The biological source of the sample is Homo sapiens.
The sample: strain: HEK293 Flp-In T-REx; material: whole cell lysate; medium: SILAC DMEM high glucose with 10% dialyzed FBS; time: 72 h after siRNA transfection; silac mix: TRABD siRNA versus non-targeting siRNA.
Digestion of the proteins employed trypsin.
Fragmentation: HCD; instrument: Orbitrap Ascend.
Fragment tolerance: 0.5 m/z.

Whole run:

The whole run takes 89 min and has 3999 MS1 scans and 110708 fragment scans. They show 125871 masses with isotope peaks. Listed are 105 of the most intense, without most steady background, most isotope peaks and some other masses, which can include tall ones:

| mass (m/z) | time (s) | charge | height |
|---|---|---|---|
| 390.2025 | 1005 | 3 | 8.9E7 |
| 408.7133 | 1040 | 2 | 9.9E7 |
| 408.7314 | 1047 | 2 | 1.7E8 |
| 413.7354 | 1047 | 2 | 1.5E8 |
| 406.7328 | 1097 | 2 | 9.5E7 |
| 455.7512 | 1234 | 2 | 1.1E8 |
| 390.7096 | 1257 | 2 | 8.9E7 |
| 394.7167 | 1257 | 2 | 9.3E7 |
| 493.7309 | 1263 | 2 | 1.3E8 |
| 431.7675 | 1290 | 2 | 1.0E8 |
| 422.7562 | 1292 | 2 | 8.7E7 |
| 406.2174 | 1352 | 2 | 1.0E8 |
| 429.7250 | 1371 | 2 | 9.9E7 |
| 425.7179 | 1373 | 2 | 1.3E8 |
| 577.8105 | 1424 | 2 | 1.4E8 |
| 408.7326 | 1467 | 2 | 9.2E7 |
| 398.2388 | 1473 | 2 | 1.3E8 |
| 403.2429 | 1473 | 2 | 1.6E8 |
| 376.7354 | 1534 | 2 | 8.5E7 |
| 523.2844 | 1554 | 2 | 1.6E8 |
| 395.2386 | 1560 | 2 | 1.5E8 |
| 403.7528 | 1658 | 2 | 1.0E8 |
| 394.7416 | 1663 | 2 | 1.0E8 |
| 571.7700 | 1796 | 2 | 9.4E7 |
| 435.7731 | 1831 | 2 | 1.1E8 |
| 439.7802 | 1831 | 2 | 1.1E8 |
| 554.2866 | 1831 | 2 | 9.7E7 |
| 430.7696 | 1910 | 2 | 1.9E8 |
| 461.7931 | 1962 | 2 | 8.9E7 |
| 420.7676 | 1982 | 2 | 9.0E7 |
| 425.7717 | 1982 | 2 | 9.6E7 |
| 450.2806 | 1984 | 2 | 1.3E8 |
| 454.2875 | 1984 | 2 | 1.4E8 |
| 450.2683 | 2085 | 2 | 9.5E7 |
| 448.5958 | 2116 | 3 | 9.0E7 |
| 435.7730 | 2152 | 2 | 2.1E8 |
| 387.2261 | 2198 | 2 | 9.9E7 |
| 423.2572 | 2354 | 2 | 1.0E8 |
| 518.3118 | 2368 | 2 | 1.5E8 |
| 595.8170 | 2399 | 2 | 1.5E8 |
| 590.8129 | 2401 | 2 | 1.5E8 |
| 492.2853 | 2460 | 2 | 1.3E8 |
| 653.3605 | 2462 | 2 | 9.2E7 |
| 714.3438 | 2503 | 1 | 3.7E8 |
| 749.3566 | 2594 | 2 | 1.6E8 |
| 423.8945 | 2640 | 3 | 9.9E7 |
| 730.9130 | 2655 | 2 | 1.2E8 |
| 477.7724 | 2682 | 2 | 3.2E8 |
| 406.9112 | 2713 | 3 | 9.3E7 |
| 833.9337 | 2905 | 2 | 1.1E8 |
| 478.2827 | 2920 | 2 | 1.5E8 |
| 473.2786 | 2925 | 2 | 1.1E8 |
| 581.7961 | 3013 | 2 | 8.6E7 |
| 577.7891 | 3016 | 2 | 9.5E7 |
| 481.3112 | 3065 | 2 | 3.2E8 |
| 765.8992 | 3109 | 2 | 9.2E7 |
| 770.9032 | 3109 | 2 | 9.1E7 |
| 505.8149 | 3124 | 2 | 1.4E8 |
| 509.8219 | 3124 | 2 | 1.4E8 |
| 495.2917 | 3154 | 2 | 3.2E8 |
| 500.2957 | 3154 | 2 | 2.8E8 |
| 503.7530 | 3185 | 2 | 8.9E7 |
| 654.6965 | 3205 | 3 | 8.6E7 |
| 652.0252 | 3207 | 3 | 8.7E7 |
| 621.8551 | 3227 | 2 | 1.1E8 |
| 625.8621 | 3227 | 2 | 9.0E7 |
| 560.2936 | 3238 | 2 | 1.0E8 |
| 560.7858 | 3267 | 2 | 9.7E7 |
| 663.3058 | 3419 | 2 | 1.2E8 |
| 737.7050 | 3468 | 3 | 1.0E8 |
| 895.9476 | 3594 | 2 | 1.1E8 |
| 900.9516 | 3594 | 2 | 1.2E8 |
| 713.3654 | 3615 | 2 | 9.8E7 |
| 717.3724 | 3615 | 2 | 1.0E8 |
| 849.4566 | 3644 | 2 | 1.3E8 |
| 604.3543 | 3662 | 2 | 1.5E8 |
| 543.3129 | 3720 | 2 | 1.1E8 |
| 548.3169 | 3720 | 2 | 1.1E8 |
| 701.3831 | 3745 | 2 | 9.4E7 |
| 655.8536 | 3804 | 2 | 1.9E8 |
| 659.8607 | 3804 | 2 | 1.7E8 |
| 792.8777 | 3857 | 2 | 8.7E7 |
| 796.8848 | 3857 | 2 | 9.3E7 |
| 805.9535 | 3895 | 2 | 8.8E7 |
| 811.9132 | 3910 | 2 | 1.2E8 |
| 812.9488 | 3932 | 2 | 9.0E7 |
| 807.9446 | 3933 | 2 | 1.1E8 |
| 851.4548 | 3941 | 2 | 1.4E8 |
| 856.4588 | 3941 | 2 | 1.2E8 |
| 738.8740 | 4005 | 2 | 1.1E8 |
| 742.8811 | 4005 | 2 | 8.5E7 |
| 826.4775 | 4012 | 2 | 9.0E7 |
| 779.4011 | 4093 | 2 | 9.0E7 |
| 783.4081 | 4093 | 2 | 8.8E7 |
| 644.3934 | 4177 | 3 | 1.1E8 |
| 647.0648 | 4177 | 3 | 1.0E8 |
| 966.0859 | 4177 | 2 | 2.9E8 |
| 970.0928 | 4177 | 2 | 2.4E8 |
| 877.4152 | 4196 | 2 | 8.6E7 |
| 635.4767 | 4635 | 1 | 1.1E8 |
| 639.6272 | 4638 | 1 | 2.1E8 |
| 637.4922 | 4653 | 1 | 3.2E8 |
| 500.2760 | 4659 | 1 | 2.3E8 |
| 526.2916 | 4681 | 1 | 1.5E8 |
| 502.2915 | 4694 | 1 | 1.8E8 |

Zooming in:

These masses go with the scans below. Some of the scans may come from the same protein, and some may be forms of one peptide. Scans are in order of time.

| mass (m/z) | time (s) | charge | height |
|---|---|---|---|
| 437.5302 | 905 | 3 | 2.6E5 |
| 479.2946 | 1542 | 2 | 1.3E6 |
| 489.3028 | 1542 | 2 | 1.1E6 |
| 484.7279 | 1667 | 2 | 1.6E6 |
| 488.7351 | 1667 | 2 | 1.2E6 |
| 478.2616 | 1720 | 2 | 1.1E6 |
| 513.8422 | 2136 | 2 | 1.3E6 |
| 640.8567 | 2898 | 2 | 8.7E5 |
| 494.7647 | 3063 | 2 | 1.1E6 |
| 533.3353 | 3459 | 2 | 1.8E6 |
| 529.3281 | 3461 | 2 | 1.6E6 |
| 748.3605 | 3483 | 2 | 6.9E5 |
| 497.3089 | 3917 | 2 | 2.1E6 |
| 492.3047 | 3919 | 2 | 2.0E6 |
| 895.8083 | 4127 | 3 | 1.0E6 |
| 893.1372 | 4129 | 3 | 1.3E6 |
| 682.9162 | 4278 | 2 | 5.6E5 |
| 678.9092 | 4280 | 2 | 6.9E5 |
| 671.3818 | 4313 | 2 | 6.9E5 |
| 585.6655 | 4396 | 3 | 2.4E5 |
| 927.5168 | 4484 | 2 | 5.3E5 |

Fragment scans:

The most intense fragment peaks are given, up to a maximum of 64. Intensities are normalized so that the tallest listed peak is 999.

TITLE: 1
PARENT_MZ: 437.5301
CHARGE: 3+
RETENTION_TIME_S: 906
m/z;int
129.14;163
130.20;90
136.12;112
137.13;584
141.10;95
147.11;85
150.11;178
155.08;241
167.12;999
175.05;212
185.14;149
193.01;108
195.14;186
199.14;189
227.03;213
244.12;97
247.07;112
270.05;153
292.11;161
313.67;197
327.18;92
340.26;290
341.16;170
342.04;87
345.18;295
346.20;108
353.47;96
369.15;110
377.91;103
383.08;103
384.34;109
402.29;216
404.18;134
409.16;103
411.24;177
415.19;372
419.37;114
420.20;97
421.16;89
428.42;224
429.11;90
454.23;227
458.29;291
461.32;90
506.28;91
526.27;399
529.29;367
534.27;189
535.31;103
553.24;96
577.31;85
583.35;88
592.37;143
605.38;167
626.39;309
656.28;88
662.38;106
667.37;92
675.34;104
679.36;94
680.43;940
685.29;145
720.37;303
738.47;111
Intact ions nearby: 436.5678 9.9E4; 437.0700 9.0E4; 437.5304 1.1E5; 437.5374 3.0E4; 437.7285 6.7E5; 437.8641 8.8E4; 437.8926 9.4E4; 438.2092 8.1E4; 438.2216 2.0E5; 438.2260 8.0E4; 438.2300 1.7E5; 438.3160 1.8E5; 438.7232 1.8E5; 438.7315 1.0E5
Proposed sequence: GHSSDSNPAIC(cam)R(+10)
Estimated confidence: 0.99
Explained peaks:
167.12: a2+ or y1-H2O+
185.14: y1+
195.14: b2+
327.18: y2-H2O+
345.18: y2+
369.15: b4+
458.29: y3+
529.29: y4+
626.39: y5+
685.29: b7+

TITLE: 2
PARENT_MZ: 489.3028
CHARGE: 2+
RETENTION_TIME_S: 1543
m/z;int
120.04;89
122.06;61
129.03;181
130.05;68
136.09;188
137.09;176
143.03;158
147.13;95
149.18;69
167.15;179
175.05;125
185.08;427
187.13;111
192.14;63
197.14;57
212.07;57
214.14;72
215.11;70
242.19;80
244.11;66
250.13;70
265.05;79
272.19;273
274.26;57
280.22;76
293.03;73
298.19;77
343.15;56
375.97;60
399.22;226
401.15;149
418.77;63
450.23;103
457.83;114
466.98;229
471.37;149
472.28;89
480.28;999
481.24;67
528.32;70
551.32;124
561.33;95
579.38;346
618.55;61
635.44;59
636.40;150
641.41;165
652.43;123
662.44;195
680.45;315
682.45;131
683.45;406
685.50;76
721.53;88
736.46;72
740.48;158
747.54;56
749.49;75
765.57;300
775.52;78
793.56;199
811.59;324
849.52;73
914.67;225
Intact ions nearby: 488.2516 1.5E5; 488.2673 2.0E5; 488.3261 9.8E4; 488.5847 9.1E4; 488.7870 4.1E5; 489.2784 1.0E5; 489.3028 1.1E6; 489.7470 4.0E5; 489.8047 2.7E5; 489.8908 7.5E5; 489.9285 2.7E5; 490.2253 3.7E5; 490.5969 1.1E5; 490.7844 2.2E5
Proposed sequence: R(+10)AVLETIR(+10)
Estimated confidence: 0.99
Explained peaks:
167.15: y1-H2O+
185.08: y1+
280.22: y2-H2O+
298.19: y2+
399.22: y3+
450.23: b4+
480.28: precursor-H2O++
528.32: y4+
561.33: b5-H2O+
579.38: b5+
641.41: y5+
652.43: a6+
662.44: b6-H2O+
680.45: b6+
740.48: y6+
775.52: b7-H2O+
793.56: b7+
811.59: y7+

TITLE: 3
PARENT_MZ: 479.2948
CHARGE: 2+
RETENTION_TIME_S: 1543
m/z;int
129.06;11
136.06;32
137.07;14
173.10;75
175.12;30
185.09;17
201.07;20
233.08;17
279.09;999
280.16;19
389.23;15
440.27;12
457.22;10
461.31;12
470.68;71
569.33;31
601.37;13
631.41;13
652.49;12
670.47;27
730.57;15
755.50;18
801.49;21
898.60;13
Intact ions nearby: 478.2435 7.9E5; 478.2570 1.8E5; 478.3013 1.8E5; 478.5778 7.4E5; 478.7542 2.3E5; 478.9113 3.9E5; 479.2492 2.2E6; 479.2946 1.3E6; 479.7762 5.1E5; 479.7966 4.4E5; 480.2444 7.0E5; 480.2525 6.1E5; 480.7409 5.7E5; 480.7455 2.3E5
Proposed sequence: RAVLETIR
Estimated confidence: 0.90
Explained peaks:
175.12: y1+
389.23: y3+
440.27: b4+
569.33: b5+
670.47: b6+
801.49: y7+

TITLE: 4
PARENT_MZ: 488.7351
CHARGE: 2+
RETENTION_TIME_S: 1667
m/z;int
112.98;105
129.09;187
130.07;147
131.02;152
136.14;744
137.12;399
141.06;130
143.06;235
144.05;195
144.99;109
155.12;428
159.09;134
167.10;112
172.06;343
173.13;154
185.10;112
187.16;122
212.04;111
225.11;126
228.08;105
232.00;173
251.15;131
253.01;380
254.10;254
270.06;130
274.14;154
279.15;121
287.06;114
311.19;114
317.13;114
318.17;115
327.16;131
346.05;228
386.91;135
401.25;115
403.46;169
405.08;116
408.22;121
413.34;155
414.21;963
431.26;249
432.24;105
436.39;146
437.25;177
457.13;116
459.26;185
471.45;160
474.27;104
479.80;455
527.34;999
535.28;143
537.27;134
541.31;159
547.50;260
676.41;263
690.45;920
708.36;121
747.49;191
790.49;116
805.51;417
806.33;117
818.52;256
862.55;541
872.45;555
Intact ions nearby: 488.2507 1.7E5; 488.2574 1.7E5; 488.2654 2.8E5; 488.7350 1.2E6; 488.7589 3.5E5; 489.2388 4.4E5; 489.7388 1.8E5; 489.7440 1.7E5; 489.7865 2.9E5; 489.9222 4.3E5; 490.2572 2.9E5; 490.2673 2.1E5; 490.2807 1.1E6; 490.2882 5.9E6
Proposed sequence: NGDYLC(cam)VK(+8)
Estimated confidence: 0.99
Explained peaks:
136.14: immonium Y
155.12: y1+
172.06: b2+
270.06: b3-NH3+
287.06: b3+
403.46: y6++
414.21: y3+
479.80: precursor-H2O++
527.34: y4+
690.45: y5+
805.51: y6+
806.33: y6+ isotope
862.55: y7+

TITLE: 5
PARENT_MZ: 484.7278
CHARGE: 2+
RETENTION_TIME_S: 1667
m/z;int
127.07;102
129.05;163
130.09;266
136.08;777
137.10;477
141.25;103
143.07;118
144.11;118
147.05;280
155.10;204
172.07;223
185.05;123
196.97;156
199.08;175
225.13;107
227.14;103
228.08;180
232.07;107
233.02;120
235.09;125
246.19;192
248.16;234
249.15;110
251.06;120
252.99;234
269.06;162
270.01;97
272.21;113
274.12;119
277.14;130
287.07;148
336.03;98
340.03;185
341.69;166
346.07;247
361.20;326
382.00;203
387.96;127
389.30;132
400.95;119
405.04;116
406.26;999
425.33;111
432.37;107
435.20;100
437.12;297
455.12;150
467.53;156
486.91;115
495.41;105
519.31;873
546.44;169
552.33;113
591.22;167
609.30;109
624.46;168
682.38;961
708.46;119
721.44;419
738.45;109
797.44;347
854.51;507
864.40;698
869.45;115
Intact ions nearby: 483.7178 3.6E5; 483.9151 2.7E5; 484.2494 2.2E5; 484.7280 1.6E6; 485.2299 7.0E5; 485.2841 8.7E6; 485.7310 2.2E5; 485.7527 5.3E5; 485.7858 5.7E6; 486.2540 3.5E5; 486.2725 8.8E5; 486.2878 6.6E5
Against scan 4, this peptide measures about 8.01 Da lighter. The peaks in common include scan 4's b2+ and b3+. Moved by the same mass: scan 4's y1+ to 147.05, y3+ to 406.26, y4+ to 519.31, y5+ to 682.38, y6+ to 797.44.
Proposed sequence: NGDYLC(cam)VK
Estimated confidence: 0.99
Explained peaks:
130.09: y1-NH3+
136.08: immonium Y
144.11: a2+
147.05: y1+
155.10: b2-NH3+
172.07: b2+
246.19: y2+
269.06: b3-H2O+
287.07: b3+
341.69: y5++
406.26: y3+
519.31: y4+
682.38: y5+
797.44: y6+
854.51: y7+

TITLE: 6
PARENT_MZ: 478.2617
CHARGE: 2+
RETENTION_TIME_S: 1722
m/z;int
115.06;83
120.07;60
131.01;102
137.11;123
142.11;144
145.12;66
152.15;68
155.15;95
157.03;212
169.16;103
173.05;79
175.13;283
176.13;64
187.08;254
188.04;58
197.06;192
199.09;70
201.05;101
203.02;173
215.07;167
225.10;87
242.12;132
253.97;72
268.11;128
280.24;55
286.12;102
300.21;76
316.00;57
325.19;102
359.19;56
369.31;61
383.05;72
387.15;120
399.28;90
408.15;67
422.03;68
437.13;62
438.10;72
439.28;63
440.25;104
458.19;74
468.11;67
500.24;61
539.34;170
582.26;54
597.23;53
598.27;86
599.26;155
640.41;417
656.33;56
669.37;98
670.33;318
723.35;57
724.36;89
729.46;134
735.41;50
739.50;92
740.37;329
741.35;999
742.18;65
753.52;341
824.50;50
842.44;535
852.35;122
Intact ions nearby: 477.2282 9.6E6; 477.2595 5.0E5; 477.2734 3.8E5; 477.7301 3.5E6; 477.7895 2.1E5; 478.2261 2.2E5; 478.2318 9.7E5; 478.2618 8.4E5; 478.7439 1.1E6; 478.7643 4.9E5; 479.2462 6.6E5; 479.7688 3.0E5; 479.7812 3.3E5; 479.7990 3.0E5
Proposed sequence: SDLTVDAVK(+8)
Estimated confidence: 0.99
Explained peaks:
137.11: y1-H2O+
155.15: y1+
175.13: a2+
203.02: b2+
316.00: b3+
325.19: y3+
399.28: b4-H2O+
440.25: y4+
539.34: y5+
640.41: y6+
735.41: y7-H2O+
753.52: y7+

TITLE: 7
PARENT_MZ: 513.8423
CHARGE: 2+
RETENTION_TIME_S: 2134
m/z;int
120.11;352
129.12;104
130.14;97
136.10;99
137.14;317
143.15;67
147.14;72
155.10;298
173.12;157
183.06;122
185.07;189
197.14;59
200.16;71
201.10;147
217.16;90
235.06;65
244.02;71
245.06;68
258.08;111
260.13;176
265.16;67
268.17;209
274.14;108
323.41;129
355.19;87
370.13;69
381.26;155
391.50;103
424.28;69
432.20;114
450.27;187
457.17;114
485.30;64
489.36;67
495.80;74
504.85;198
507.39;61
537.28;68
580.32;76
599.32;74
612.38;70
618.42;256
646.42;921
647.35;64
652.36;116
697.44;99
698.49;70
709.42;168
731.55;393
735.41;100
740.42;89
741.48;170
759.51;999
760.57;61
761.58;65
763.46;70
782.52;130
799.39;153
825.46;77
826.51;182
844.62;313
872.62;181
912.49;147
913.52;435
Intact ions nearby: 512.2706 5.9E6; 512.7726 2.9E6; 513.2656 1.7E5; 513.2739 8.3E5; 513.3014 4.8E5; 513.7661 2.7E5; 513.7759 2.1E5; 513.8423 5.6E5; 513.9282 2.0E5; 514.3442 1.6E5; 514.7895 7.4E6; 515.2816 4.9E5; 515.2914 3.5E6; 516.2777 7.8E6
Proposed sequence: R(+10)VPSPVLIK(+8)
Estimated confidence: 0.99
Explained peaks:
137.14: y1-H2O+
155.10: y1+
268.17: y2+
274.14: b5++
381.26: y3+
432.20: b4-H2O+
450.27: b4+
504.85: precursor-H2O++
618.42: a6+
646.42: b6+
741.48: b7-H2O+
759.51: b7+
760.57: b7+ isotope
761.58: y7+
872.62: b8+

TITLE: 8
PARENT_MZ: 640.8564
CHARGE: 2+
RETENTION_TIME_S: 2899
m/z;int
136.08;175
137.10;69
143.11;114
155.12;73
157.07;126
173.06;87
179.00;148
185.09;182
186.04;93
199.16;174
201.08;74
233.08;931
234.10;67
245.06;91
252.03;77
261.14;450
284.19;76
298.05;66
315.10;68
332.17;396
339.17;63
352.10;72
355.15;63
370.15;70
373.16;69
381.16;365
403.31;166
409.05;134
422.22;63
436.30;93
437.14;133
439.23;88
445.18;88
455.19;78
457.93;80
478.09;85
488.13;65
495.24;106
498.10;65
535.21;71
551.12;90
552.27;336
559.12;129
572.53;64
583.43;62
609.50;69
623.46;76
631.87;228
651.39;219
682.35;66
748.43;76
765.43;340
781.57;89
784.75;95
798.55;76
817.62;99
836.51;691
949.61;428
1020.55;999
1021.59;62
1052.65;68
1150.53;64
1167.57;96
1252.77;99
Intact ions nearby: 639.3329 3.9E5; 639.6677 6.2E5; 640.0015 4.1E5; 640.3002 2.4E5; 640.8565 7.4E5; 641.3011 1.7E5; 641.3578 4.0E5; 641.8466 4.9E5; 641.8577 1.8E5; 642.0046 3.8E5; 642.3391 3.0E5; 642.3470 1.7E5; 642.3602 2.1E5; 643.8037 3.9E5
Proposed sequence: FIALANVGNPEK(+8)
Estimated confidence: 0.99
Explained peaks:
155.12: y1+
233.08: a2+
261.14: b2+
284.19: y2+
332.17: b3+
381.16: y3+
445.18: b4+
495.24: y4+
535.21: y5-NH3+
552.27: y5+
631.87: precursor-H2O++
651.39: y6+
748.43: y7-NH3+
765.43: y7+
836.51: y8+
949.61: y9+
1020.55: y10+
1021.59: y10+ isotope

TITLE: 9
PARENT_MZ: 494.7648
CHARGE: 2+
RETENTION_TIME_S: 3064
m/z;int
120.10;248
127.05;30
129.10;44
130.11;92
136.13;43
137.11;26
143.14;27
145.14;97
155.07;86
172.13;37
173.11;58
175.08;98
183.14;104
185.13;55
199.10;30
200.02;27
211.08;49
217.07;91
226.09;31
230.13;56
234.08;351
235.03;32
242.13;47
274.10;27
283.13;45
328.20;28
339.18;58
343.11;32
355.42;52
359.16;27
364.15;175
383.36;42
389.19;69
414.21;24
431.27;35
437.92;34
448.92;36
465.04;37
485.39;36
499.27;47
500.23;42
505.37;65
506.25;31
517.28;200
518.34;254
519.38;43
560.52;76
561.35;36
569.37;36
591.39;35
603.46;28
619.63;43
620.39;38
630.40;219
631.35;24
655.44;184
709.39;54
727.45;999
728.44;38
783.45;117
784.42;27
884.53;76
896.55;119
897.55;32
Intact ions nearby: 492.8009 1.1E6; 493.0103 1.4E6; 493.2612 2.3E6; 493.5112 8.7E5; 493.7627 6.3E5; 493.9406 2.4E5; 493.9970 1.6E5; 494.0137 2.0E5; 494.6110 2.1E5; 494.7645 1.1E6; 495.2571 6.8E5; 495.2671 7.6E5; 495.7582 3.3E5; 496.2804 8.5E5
Proposed sequence: NFPLQFGR(+10)
Estimated confidence: 0.99
Explained peaks:
120.10: immonium F
185.13: y1+
234.08: a2+
242.13: y2+
359.16: b3+
364.15: y6++
389.19: y3+
499.27: y4-H2O+
517.28: y4+
630.40: y5+
631.35: y5+ isotope
709.39: y6-H2O+
727.45: y6+
728.44: y6+ isotope

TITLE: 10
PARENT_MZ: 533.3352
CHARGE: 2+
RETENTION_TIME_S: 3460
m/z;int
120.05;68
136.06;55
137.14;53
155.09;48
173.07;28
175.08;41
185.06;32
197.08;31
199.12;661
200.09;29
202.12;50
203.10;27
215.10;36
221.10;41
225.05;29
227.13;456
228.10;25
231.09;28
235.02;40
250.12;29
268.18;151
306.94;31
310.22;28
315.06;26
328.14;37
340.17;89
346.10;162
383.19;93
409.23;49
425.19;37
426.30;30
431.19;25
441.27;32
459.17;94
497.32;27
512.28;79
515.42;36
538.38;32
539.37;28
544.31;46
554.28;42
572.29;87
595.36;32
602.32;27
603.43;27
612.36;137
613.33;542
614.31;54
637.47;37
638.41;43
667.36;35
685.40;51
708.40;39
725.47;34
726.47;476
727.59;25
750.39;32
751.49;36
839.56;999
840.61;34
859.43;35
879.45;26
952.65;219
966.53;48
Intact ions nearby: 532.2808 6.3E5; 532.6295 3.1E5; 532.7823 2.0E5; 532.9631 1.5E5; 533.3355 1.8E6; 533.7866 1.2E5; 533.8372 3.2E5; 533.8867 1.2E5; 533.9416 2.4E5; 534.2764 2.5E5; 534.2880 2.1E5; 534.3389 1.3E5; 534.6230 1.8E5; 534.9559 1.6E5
Proposed sequence: ILLITEDLK(+8)
Estimated confidence: 0.99
Explained peaks:
155.09: y1+
199.12: a2+
227.13: b2+
268.18: y2+
340.17: b3+
383.19: y3+
512.28: y4+
554.28: b5+
595.36: y5-H2O+
613.33: y5+
614.31: y5+ isotope
708.40: y6-H2O+
726.47: y6+
727.59: y6+ isotope
839.56: y7+
840.61: y7+ isotope
952.65: y8+

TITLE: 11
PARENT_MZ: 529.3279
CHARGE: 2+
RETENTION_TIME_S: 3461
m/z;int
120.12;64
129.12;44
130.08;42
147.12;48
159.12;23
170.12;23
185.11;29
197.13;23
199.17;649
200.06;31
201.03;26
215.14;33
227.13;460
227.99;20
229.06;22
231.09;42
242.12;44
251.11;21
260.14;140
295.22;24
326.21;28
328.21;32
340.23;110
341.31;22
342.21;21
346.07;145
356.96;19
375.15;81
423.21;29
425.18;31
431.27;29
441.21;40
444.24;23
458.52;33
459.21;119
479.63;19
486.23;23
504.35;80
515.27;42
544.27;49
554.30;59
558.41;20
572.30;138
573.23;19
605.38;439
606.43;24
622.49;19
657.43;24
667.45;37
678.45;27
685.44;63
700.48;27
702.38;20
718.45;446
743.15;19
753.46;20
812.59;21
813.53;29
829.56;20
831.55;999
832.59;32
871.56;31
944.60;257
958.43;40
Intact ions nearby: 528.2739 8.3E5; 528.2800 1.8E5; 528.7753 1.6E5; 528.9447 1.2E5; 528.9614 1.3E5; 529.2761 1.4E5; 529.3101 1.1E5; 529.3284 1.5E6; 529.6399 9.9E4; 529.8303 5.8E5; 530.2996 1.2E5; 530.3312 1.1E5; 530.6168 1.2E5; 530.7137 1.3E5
Compared with scan 10, this peptide measures about 8.01 Da lighter. Shared peaks include that scan's b2+, b3+ and b5+. Moved by the same mass: that scan's y1+ to 147.12, y2+ to 260.14, y3+ to 375.15, y4+ to 504.35, y5+ to 605.38.
Proposed sequence: ILLITEDLK
Estimated confidence: 0.99
Explained peaks:
129.12: y1-H2O+
147.12: y1+
199.17: a2+
227.13: b2+
242.12: y2-H2O+
260.14: y2+
340.23: b3+
375.15: y3+
486.23: y4-H2O+
504.35: y4+
554.30: b5+
605.38: y5+
606.43: y5+ isotope
700.48: y6-H2O+
718.45: y6+
813.53: y7-H2O+
831.55: y7+
832.59: y7+ isotope
944.60: y8+

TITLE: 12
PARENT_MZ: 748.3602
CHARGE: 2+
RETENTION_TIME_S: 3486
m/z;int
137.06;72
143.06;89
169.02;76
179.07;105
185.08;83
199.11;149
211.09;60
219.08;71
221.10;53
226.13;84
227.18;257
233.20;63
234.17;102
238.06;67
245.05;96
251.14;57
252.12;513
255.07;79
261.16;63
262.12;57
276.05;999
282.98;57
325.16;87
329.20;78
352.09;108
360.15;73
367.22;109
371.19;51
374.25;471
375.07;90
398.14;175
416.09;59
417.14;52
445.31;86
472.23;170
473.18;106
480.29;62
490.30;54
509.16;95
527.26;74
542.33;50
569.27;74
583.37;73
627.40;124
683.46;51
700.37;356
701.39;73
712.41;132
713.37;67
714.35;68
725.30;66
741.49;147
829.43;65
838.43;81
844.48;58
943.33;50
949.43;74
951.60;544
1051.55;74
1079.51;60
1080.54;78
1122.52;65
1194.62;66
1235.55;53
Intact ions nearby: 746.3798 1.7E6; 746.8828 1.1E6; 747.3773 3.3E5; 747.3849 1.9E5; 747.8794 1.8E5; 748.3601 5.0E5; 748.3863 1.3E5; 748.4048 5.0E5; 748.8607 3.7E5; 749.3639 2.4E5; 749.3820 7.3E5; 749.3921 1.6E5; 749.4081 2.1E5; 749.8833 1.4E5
Proposed sequence: EGGGDEPLNFLDPK(+8)
Estimated confidence: 0.99
Explained peaks:
137.06: y1-H2O+
169.02: b2-H2O+
226.13: b3-H2O+
234.17: y2-H2O+
252.12: y2+
367.22: y3+
398.14: b5-H2O+
416.09: b5+
480.29: y4+
527.26: b6-H2O+
627.40: y5+
741.49: y6+
951.60: y8+
1080.54: y9+
1235.55: y11-NH3+

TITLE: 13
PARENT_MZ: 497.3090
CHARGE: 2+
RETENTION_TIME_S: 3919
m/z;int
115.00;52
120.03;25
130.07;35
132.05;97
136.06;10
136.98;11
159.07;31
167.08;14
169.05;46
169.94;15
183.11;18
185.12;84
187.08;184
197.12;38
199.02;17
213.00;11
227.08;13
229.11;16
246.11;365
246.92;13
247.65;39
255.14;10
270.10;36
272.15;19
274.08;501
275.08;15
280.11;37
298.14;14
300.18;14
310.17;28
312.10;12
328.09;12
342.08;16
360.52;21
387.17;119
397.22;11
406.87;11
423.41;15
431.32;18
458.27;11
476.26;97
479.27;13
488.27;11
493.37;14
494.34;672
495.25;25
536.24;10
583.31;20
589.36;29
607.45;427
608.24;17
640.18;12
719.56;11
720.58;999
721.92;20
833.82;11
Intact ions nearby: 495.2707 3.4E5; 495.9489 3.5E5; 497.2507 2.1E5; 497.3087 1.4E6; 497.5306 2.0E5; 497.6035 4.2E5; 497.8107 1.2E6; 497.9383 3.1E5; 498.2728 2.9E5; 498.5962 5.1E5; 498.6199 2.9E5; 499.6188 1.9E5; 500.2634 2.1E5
Proposed sequence: SWLLPVIR(+10)
Estimated confidence: 0.99
Explained peaks:
159.07: immonium W
185.12: y1+
246.11: a2+
247.65: y4++
274.08: b2+
280.11: y2-H2O+
387.17: b3+
476.26: y4-H2O+
494.34: y4+
495.25: y4+ isotope
589.36: y5-H2O+
607.45: y5+
720.58: y6+

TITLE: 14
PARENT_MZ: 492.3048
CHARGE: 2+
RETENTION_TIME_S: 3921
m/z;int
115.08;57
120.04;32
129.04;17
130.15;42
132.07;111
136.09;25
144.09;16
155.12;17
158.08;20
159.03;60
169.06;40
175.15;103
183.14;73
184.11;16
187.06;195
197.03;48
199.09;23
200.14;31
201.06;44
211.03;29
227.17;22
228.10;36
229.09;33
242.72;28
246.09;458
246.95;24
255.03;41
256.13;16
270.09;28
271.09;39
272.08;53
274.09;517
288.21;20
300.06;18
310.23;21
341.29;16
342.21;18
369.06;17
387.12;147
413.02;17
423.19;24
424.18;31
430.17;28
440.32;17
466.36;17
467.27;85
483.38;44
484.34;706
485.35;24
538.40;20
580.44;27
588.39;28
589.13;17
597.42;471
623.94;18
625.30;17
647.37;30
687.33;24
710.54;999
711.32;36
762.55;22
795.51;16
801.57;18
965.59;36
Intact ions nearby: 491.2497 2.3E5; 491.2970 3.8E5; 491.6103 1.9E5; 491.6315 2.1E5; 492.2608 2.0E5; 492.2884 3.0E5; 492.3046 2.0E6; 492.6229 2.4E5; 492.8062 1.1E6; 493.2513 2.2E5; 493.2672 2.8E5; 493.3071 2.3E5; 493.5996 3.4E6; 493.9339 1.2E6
Against scan 13, this peptide measures about 10.01 Da lighter. The peaks in common include that scan's b2+ and b3+. Shifted by that mass, divided by the ion's charge: scan 13's y1+ to 175.15, y4+ to 484.34, y4++ to 242.72, y5+ to 597.42, y6+ to 710.54.
Proposed sequence: SWLLPVIR
Estimated confidence: 0.99
Explained peaks:
158.08: y1-NH3+
159.03: immonium W
175.15: y1+
242.72: y4++
246.09: a2+
271.09: y2-NH3+
274.09: b2+
288.21: y2+
387.12: b3+
467.27: y4-NH3+
484.34: y4+
485.35: y4+ isotope
580.44: y5-NH3+
597.42: y5+
710.54: y6+

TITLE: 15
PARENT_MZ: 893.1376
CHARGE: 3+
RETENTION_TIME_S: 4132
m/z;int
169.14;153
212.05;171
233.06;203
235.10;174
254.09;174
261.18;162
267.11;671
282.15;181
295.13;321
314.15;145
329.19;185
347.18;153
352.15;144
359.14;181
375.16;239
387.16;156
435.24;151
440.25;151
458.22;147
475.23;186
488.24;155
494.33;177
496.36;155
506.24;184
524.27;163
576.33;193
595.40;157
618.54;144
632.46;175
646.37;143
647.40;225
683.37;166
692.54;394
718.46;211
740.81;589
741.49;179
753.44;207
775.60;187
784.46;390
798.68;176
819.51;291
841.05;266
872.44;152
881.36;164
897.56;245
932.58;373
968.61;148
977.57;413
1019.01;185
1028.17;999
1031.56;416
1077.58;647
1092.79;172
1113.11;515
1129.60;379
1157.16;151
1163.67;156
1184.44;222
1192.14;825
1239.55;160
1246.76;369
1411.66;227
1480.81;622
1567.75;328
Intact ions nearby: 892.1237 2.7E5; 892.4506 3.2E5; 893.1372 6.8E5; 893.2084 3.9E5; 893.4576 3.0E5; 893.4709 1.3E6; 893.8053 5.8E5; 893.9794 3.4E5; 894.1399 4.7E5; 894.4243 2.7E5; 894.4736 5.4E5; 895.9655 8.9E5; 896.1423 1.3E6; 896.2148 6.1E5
Proposed sequence: FFGTAVTC(cam)LLSPHSQVLTAATQSLK
Estimated confidence: 0.99
Explained peaks:
267.11: a2+
295.13: b2+
329.19: y3-H2O+
347.18: y3+
352.15: b3+
435.24: b4-H2O+
475.23: y4+
494.33: y14+++
506.24: b5-H2O+
524.27: b5+
576.33: y5+
647.40: y6+
683.37: y13-H2O++
692.54: y13++
718.46: y7+
740.81: y14++
775.60: y15-H2O++
784.46: y15++
819.51: y8+
841.05: y16++
897.56: y17++
932.58: y9+
968.61: y18-H2O++
977.57: y18++
1028.17: y19++
1031.56: y10+
1077.58: y20++
1113.11: y21++
1157.16: b22-H2O++
1163.67: y22++
1192.14: y23++
1246.76: y12+
1480.81: y14+
1567.75: y15+

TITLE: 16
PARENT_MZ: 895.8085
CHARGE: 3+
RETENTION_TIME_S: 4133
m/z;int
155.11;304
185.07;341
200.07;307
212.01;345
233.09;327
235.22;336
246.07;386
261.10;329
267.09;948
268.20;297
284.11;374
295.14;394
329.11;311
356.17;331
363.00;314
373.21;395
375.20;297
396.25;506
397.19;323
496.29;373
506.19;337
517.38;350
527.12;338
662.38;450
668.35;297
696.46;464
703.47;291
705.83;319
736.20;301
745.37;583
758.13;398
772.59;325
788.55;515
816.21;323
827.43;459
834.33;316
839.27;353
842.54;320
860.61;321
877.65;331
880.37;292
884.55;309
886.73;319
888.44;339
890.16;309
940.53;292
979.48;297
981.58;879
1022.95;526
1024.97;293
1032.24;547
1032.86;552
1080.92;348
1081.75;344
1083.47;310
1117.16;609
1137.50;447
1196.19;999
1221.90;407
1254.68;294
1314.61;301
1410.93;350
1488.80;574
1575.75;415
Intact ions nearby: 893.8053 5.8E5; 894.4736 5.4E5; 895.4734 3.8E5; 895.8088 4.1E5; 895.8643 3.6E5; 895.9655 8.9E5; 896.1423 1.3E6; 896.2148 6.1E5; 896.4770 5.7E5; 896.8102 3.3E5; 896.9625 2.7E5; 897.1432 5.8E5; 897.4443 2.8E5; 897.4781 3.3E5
Against scan 15, the neutral mass is about 8.01 Da heavier. Shared peaks include scan 15's b2+. Moved by the same mass, divided by the ion's charge: that scan's y8+ to 827.43, y9+ to 940.53, y12+ to 1254.68, y13++ to 696.46, y14+ to 1488.80.
Proposed sequence: FFGTAVTC(cam)LLSPHSQVLTAATQSLK(+8)
Estimated confidence: 0.99
Explained peaks:
155.11: y1+
267.09: a2+
295.14: b2+
696.46: y13++
745.37: y14++ or y21+++
788.55: y15++
827.43: y8+
884.55: b8+
890.16: precursor-H2O+++
940.53: y9+
979.48: b9-H2O+
981.58: y18++
1032.24: y19++
1117.16: y21++
1196.19: y23++
1254.68: y12+
1488.80: y14+
1575.75: y15+

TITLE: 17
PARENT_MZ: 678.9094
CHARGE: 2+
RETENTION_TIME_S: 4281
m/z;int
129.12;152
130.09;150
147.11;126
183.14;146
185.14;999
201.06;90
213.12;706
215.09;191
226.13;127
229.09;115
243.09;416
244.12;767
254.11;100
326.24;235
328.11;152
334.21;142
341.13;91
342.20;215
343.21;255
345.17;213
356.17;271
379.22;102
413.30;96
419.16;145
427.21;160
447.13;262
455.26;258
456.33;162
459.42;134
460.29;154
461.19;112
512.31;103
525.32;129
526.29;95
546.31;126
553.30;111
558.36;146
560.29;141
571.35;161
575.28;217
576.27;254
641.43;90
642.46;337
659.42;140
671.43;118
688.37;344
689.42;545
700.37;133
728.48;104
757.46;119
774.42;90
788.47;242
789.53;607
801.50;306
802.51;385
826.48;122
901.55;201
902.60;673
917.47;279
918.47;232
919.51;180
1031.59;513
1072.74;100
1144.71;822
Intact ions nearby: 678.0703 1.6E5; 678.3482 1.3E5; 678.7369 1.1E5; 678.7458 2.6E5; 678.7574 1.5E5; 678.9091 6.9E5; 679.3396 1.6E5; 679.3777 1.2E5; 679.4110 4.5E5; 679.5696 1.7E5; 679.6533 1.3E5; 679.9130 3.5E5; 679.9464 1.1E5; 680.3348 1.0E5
Proposed sequence: IVLELFADIVPK
Estimated confidence: 0.99
Explained peaks:
129.12: y1-H2O+
147.11: y1+
185.14: a2+
213.12: b2+
226.13: y2-H2O+
244.12: y2+
326.24: b3+
343.21: y3+
427.21: a4+
455.26: b4+
456.33: y4+
553.30: y5-H2O+
571.35: y5+
642.46: y6+
789.53: y7+
901.55: b8+
902.60: y8+
1031.59: y9+
1144.71: y10+

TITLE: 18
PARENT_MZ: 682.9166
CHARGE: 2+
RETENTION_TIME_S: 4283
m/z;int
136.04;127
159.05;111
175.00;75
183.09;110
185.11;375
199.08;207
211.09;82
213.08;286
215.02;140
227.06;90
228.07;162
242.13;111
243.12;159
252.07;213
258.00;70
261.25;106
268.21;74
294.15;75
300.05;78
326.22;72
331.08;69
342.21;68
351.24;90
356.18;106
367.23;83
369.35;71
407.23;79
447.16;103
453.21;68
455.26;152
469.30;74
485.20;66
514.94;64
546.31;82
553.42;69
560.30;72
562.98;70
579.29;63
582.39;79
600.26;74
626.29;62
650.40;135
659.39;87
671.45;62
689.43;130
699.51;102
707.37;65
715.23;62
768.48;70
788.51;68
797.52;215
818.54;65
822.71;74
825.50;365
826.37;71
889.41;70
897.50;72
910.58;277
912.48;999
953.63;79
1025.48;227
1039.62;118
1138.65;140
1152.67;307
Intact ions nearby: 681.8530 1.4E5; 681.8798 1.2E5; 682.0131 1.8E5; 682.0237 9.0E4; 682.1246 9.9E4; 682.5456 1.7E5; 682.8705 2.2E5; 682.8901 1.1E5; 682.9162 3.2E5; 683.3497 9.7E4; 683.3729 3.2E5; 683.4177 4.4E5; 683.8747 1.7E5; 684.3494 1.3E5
Against scan 17, the neutral mass is about 8.01 Da heavier. Shared peaks include that scan's b2+, b3+ and b4+. Shifted by that mass: scan 17's y2+ to 252.07, y3+ to 351.24, y5+ to 579.29, y6+ to 650.40, y7+ to 797.52.
Proposed sequence: IVLELFADIVPK(+8)
Estimated confidence: 0.99
Explained peaks:
185.11: a2+
213.08: b2+
252.07: y2+
326.22: b3+
351.24: y3+
455.26: b4+
579.29: y5+
626.29: y11++
650.40: y6+
768.48: b7-H2O+
797.52: y7+
910.58: y8+
1039.62: y9+
1152.67: y10+

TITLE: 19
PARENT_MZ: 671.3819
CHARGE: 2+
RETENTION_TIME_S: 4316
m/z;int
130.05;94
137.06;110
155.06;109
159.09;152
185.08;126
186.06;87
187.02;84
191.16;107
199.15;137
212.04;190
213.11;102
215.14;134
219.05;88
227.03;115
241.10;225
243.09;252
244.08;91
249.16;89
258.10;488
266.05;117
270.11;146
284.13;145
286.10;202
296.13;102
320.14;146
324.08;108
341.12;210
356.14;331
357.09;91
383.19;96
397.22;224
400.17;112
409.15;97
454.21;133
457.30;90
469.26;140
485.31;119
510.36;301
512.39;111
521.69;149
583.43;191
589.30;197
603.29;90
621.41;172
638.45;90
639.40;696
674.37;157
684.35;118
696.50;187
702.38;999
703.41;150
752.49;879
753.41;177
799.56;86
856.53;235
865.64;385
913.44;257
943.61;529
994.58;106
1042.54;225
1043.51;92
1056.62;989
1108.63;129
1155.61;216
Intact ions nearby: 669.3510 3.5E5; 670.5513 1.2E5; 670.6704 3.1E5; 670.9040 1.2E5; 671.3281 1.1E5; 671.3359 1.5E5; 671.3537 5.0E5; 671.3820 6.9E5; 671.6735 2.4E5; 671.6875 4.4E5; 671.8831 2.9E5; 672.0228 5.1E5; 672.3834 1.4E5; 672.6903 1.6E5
Proposed sequence: WVLSC(cam)LATLLR(+10)
Estimated confidence: 0.99
Explained peaks:
185.08: y1+
258.10: a2+
286.10: b2+
512.39: y4+
583.43: y5+
696.50: y6+
856.53: y7+
913.44: b8-H2O+
943.61: y8+
1056.62: y9+
1155.61: y10+

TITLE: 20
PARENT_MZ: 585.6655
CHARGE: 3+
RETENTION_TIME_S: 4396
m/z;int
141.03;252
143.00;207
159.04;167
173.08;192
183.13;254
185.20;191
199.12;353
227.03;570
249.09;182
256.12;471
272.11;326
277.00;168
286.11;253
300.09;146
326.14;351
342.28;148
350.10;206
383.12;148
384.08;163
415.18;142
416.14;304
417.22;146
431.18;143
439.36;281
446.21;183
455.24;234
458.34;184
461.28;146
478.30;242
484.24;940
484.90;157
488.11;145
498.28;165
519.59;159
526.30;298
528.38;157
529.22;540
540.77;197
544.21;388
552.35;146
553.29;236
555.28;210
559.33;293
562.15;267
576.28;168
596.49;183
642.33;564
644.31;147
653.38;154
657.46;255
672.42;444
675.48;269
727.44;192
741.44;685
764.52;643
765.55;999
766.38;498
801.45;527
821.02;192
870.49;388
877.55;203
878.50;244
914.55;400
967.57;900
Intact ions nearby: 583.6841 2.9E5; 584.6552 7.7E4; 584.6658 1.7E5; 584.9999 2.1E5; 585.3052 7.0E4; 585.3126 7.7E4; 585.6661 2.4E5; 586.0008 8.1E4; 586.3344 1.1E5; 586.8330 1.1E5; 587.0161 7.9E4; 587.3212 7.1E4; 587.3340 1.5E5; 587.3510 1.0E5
Proposed sequence: EFITALIPEVILC(cam)TK(+8)
Estimated confidence: 0.99
Explained peaks:
249.09: a2+
256.12: y2+
277.00: b2+
416.14: y3+
484.24: y8++
529.22: y4+
540.77: y9++
544.21: b5-H2O+
562.15: b5+
642.33: y5+
741.44: y6+
870.49: y7+
967.57: y8+

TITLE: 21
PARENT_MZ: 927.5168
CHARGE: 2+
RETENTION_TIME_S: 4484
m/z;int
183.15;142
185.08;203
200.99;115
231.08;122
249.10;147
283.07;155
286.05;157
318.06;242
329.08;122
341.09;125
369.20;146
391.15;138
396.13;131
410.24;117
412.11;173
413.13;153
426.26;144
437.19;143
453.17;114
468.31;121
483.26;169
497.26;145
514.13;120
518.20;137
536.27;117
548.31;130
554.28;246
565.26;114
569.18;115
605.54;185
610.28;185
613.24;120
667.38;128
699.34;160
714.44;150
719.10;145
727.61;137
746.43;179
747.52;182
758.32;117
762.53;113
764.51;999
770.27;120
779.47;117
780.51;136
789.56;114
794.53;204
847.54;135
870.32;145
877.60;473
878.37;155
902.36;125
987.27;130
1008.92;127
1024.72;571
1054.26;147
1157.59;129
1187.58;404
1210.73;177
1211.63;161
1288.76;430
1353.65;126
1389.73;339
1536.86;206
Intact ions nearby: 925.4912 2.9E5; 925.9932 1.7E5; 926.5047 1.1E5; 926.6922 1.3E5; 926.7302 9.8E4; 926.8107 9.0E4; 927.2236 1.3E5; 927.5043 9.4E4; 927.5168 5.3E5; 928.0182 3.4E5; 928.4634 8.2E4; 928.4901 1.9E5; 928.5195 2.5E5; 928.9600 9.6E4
Proposed sequence: LGFFTTYFLPLANTLK(+8)
Estimated confidence: 0.99
Explained peaks:
318.06: b3+
369.20: y3+
437.19: a4+
483.26: y4+
536.27: y5-H2O+
548.31: b5-H2O+
554.28: y5+
667.38: y6+ or b6+
746.43: y7-H2O+
747.52: y7-NH3+
764.51: y7+
877.60: y8+
1024.72: y9+
1187.58: y10+ or b10+
1288.76: y11+
1353.65: b12-H2O+
1389.73: y12+
1536.86: y13+

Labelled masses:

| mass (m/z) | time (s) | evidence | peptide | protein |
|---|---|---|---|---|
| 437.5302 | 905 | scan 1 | GHSSDSNPAIC(cam)R(+10) | RRP12 |
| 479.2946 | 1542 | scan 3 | RAVLETIR | RRP12 |
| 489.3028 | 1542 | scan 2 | R(+10)AVLETIR(+10) | RRP12 |
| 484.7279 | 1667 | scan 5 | NGDYLC(cam)VK | EIF3B |
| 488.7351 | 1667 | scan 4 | NGDYLC(cam)VK(+8) | EIF3B |
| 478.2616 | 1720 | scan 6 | SDLTVDAVK(+8) | RRP12 |
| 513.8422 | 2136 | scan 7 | R(+10)VPSPVLIK(+8) | RRP12 |
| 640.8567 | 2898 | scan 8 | FIALANVGNPEK(+8) | CWF19L1 |
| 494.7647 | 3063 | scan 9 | NFPLQFGR(+10) | CWF19L1 |
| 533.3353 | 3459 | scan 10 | ILLITEDLK(+8) | PPID |
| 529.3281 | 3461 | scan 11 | ILLITEDLK | PPID |
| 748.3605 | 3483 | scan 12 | EGGGDEPLNFLDPK(+8) | RRP12 |
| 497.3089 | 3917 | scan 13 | SWLLPVIR(+10) | RRP12 |
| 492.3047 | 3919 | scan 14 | SWLLPVIR | RRP12 |
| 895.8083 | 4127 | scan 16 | FFGTAVTC(cam)LLSPHSQVLTAATQSLK(+8) | RRP12 |
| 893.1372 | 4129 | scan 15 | FFGTAVTC(cam)LLSPHSQVLTAATQSLK | RRP12 |
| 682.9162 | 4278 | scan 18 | IVLELFADIVPK(+8) | PPID |
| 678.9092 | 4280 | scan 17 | IVLELFADIVPK | PPID |
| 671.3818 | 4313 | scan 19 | WVLSC(cam)LATLLR(+10) | RRP12 |
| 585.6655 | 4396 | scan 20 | EFITALIPEVILC(cam)TK(+8) | RRP12 |
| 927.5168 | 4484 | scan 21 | LGFFTTYFLPLANTLK(+8) | RRP12 |

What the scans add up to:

- Scans 1, 2, 3, 6, 7, 12, 13, 14, 15, 16, 19, 20 and 21: 10 peptides of RRP12-like protein (RRP12, Q5JTH9). These scans cover residues 21-32, 49-57, 177-185, 212-222, 416-440, 567-574, 582-597, 711-718, 853-867 and 1111-1124 of its 1297 residues.
- Scans 8 and 9: 2 peptides of CWF19-like protein 1 (CWF19L1, Q69YN2). These scans cover residues 223-234 and 484-491 of its 538 residues.
- Scans 10, 11, 17 and 18: 2 peptides of Peptidyl-prolyl cis-trans isomerase D (PPID, Q08752). These scans cover residues 32-43 and 219-227 of its 370 residues.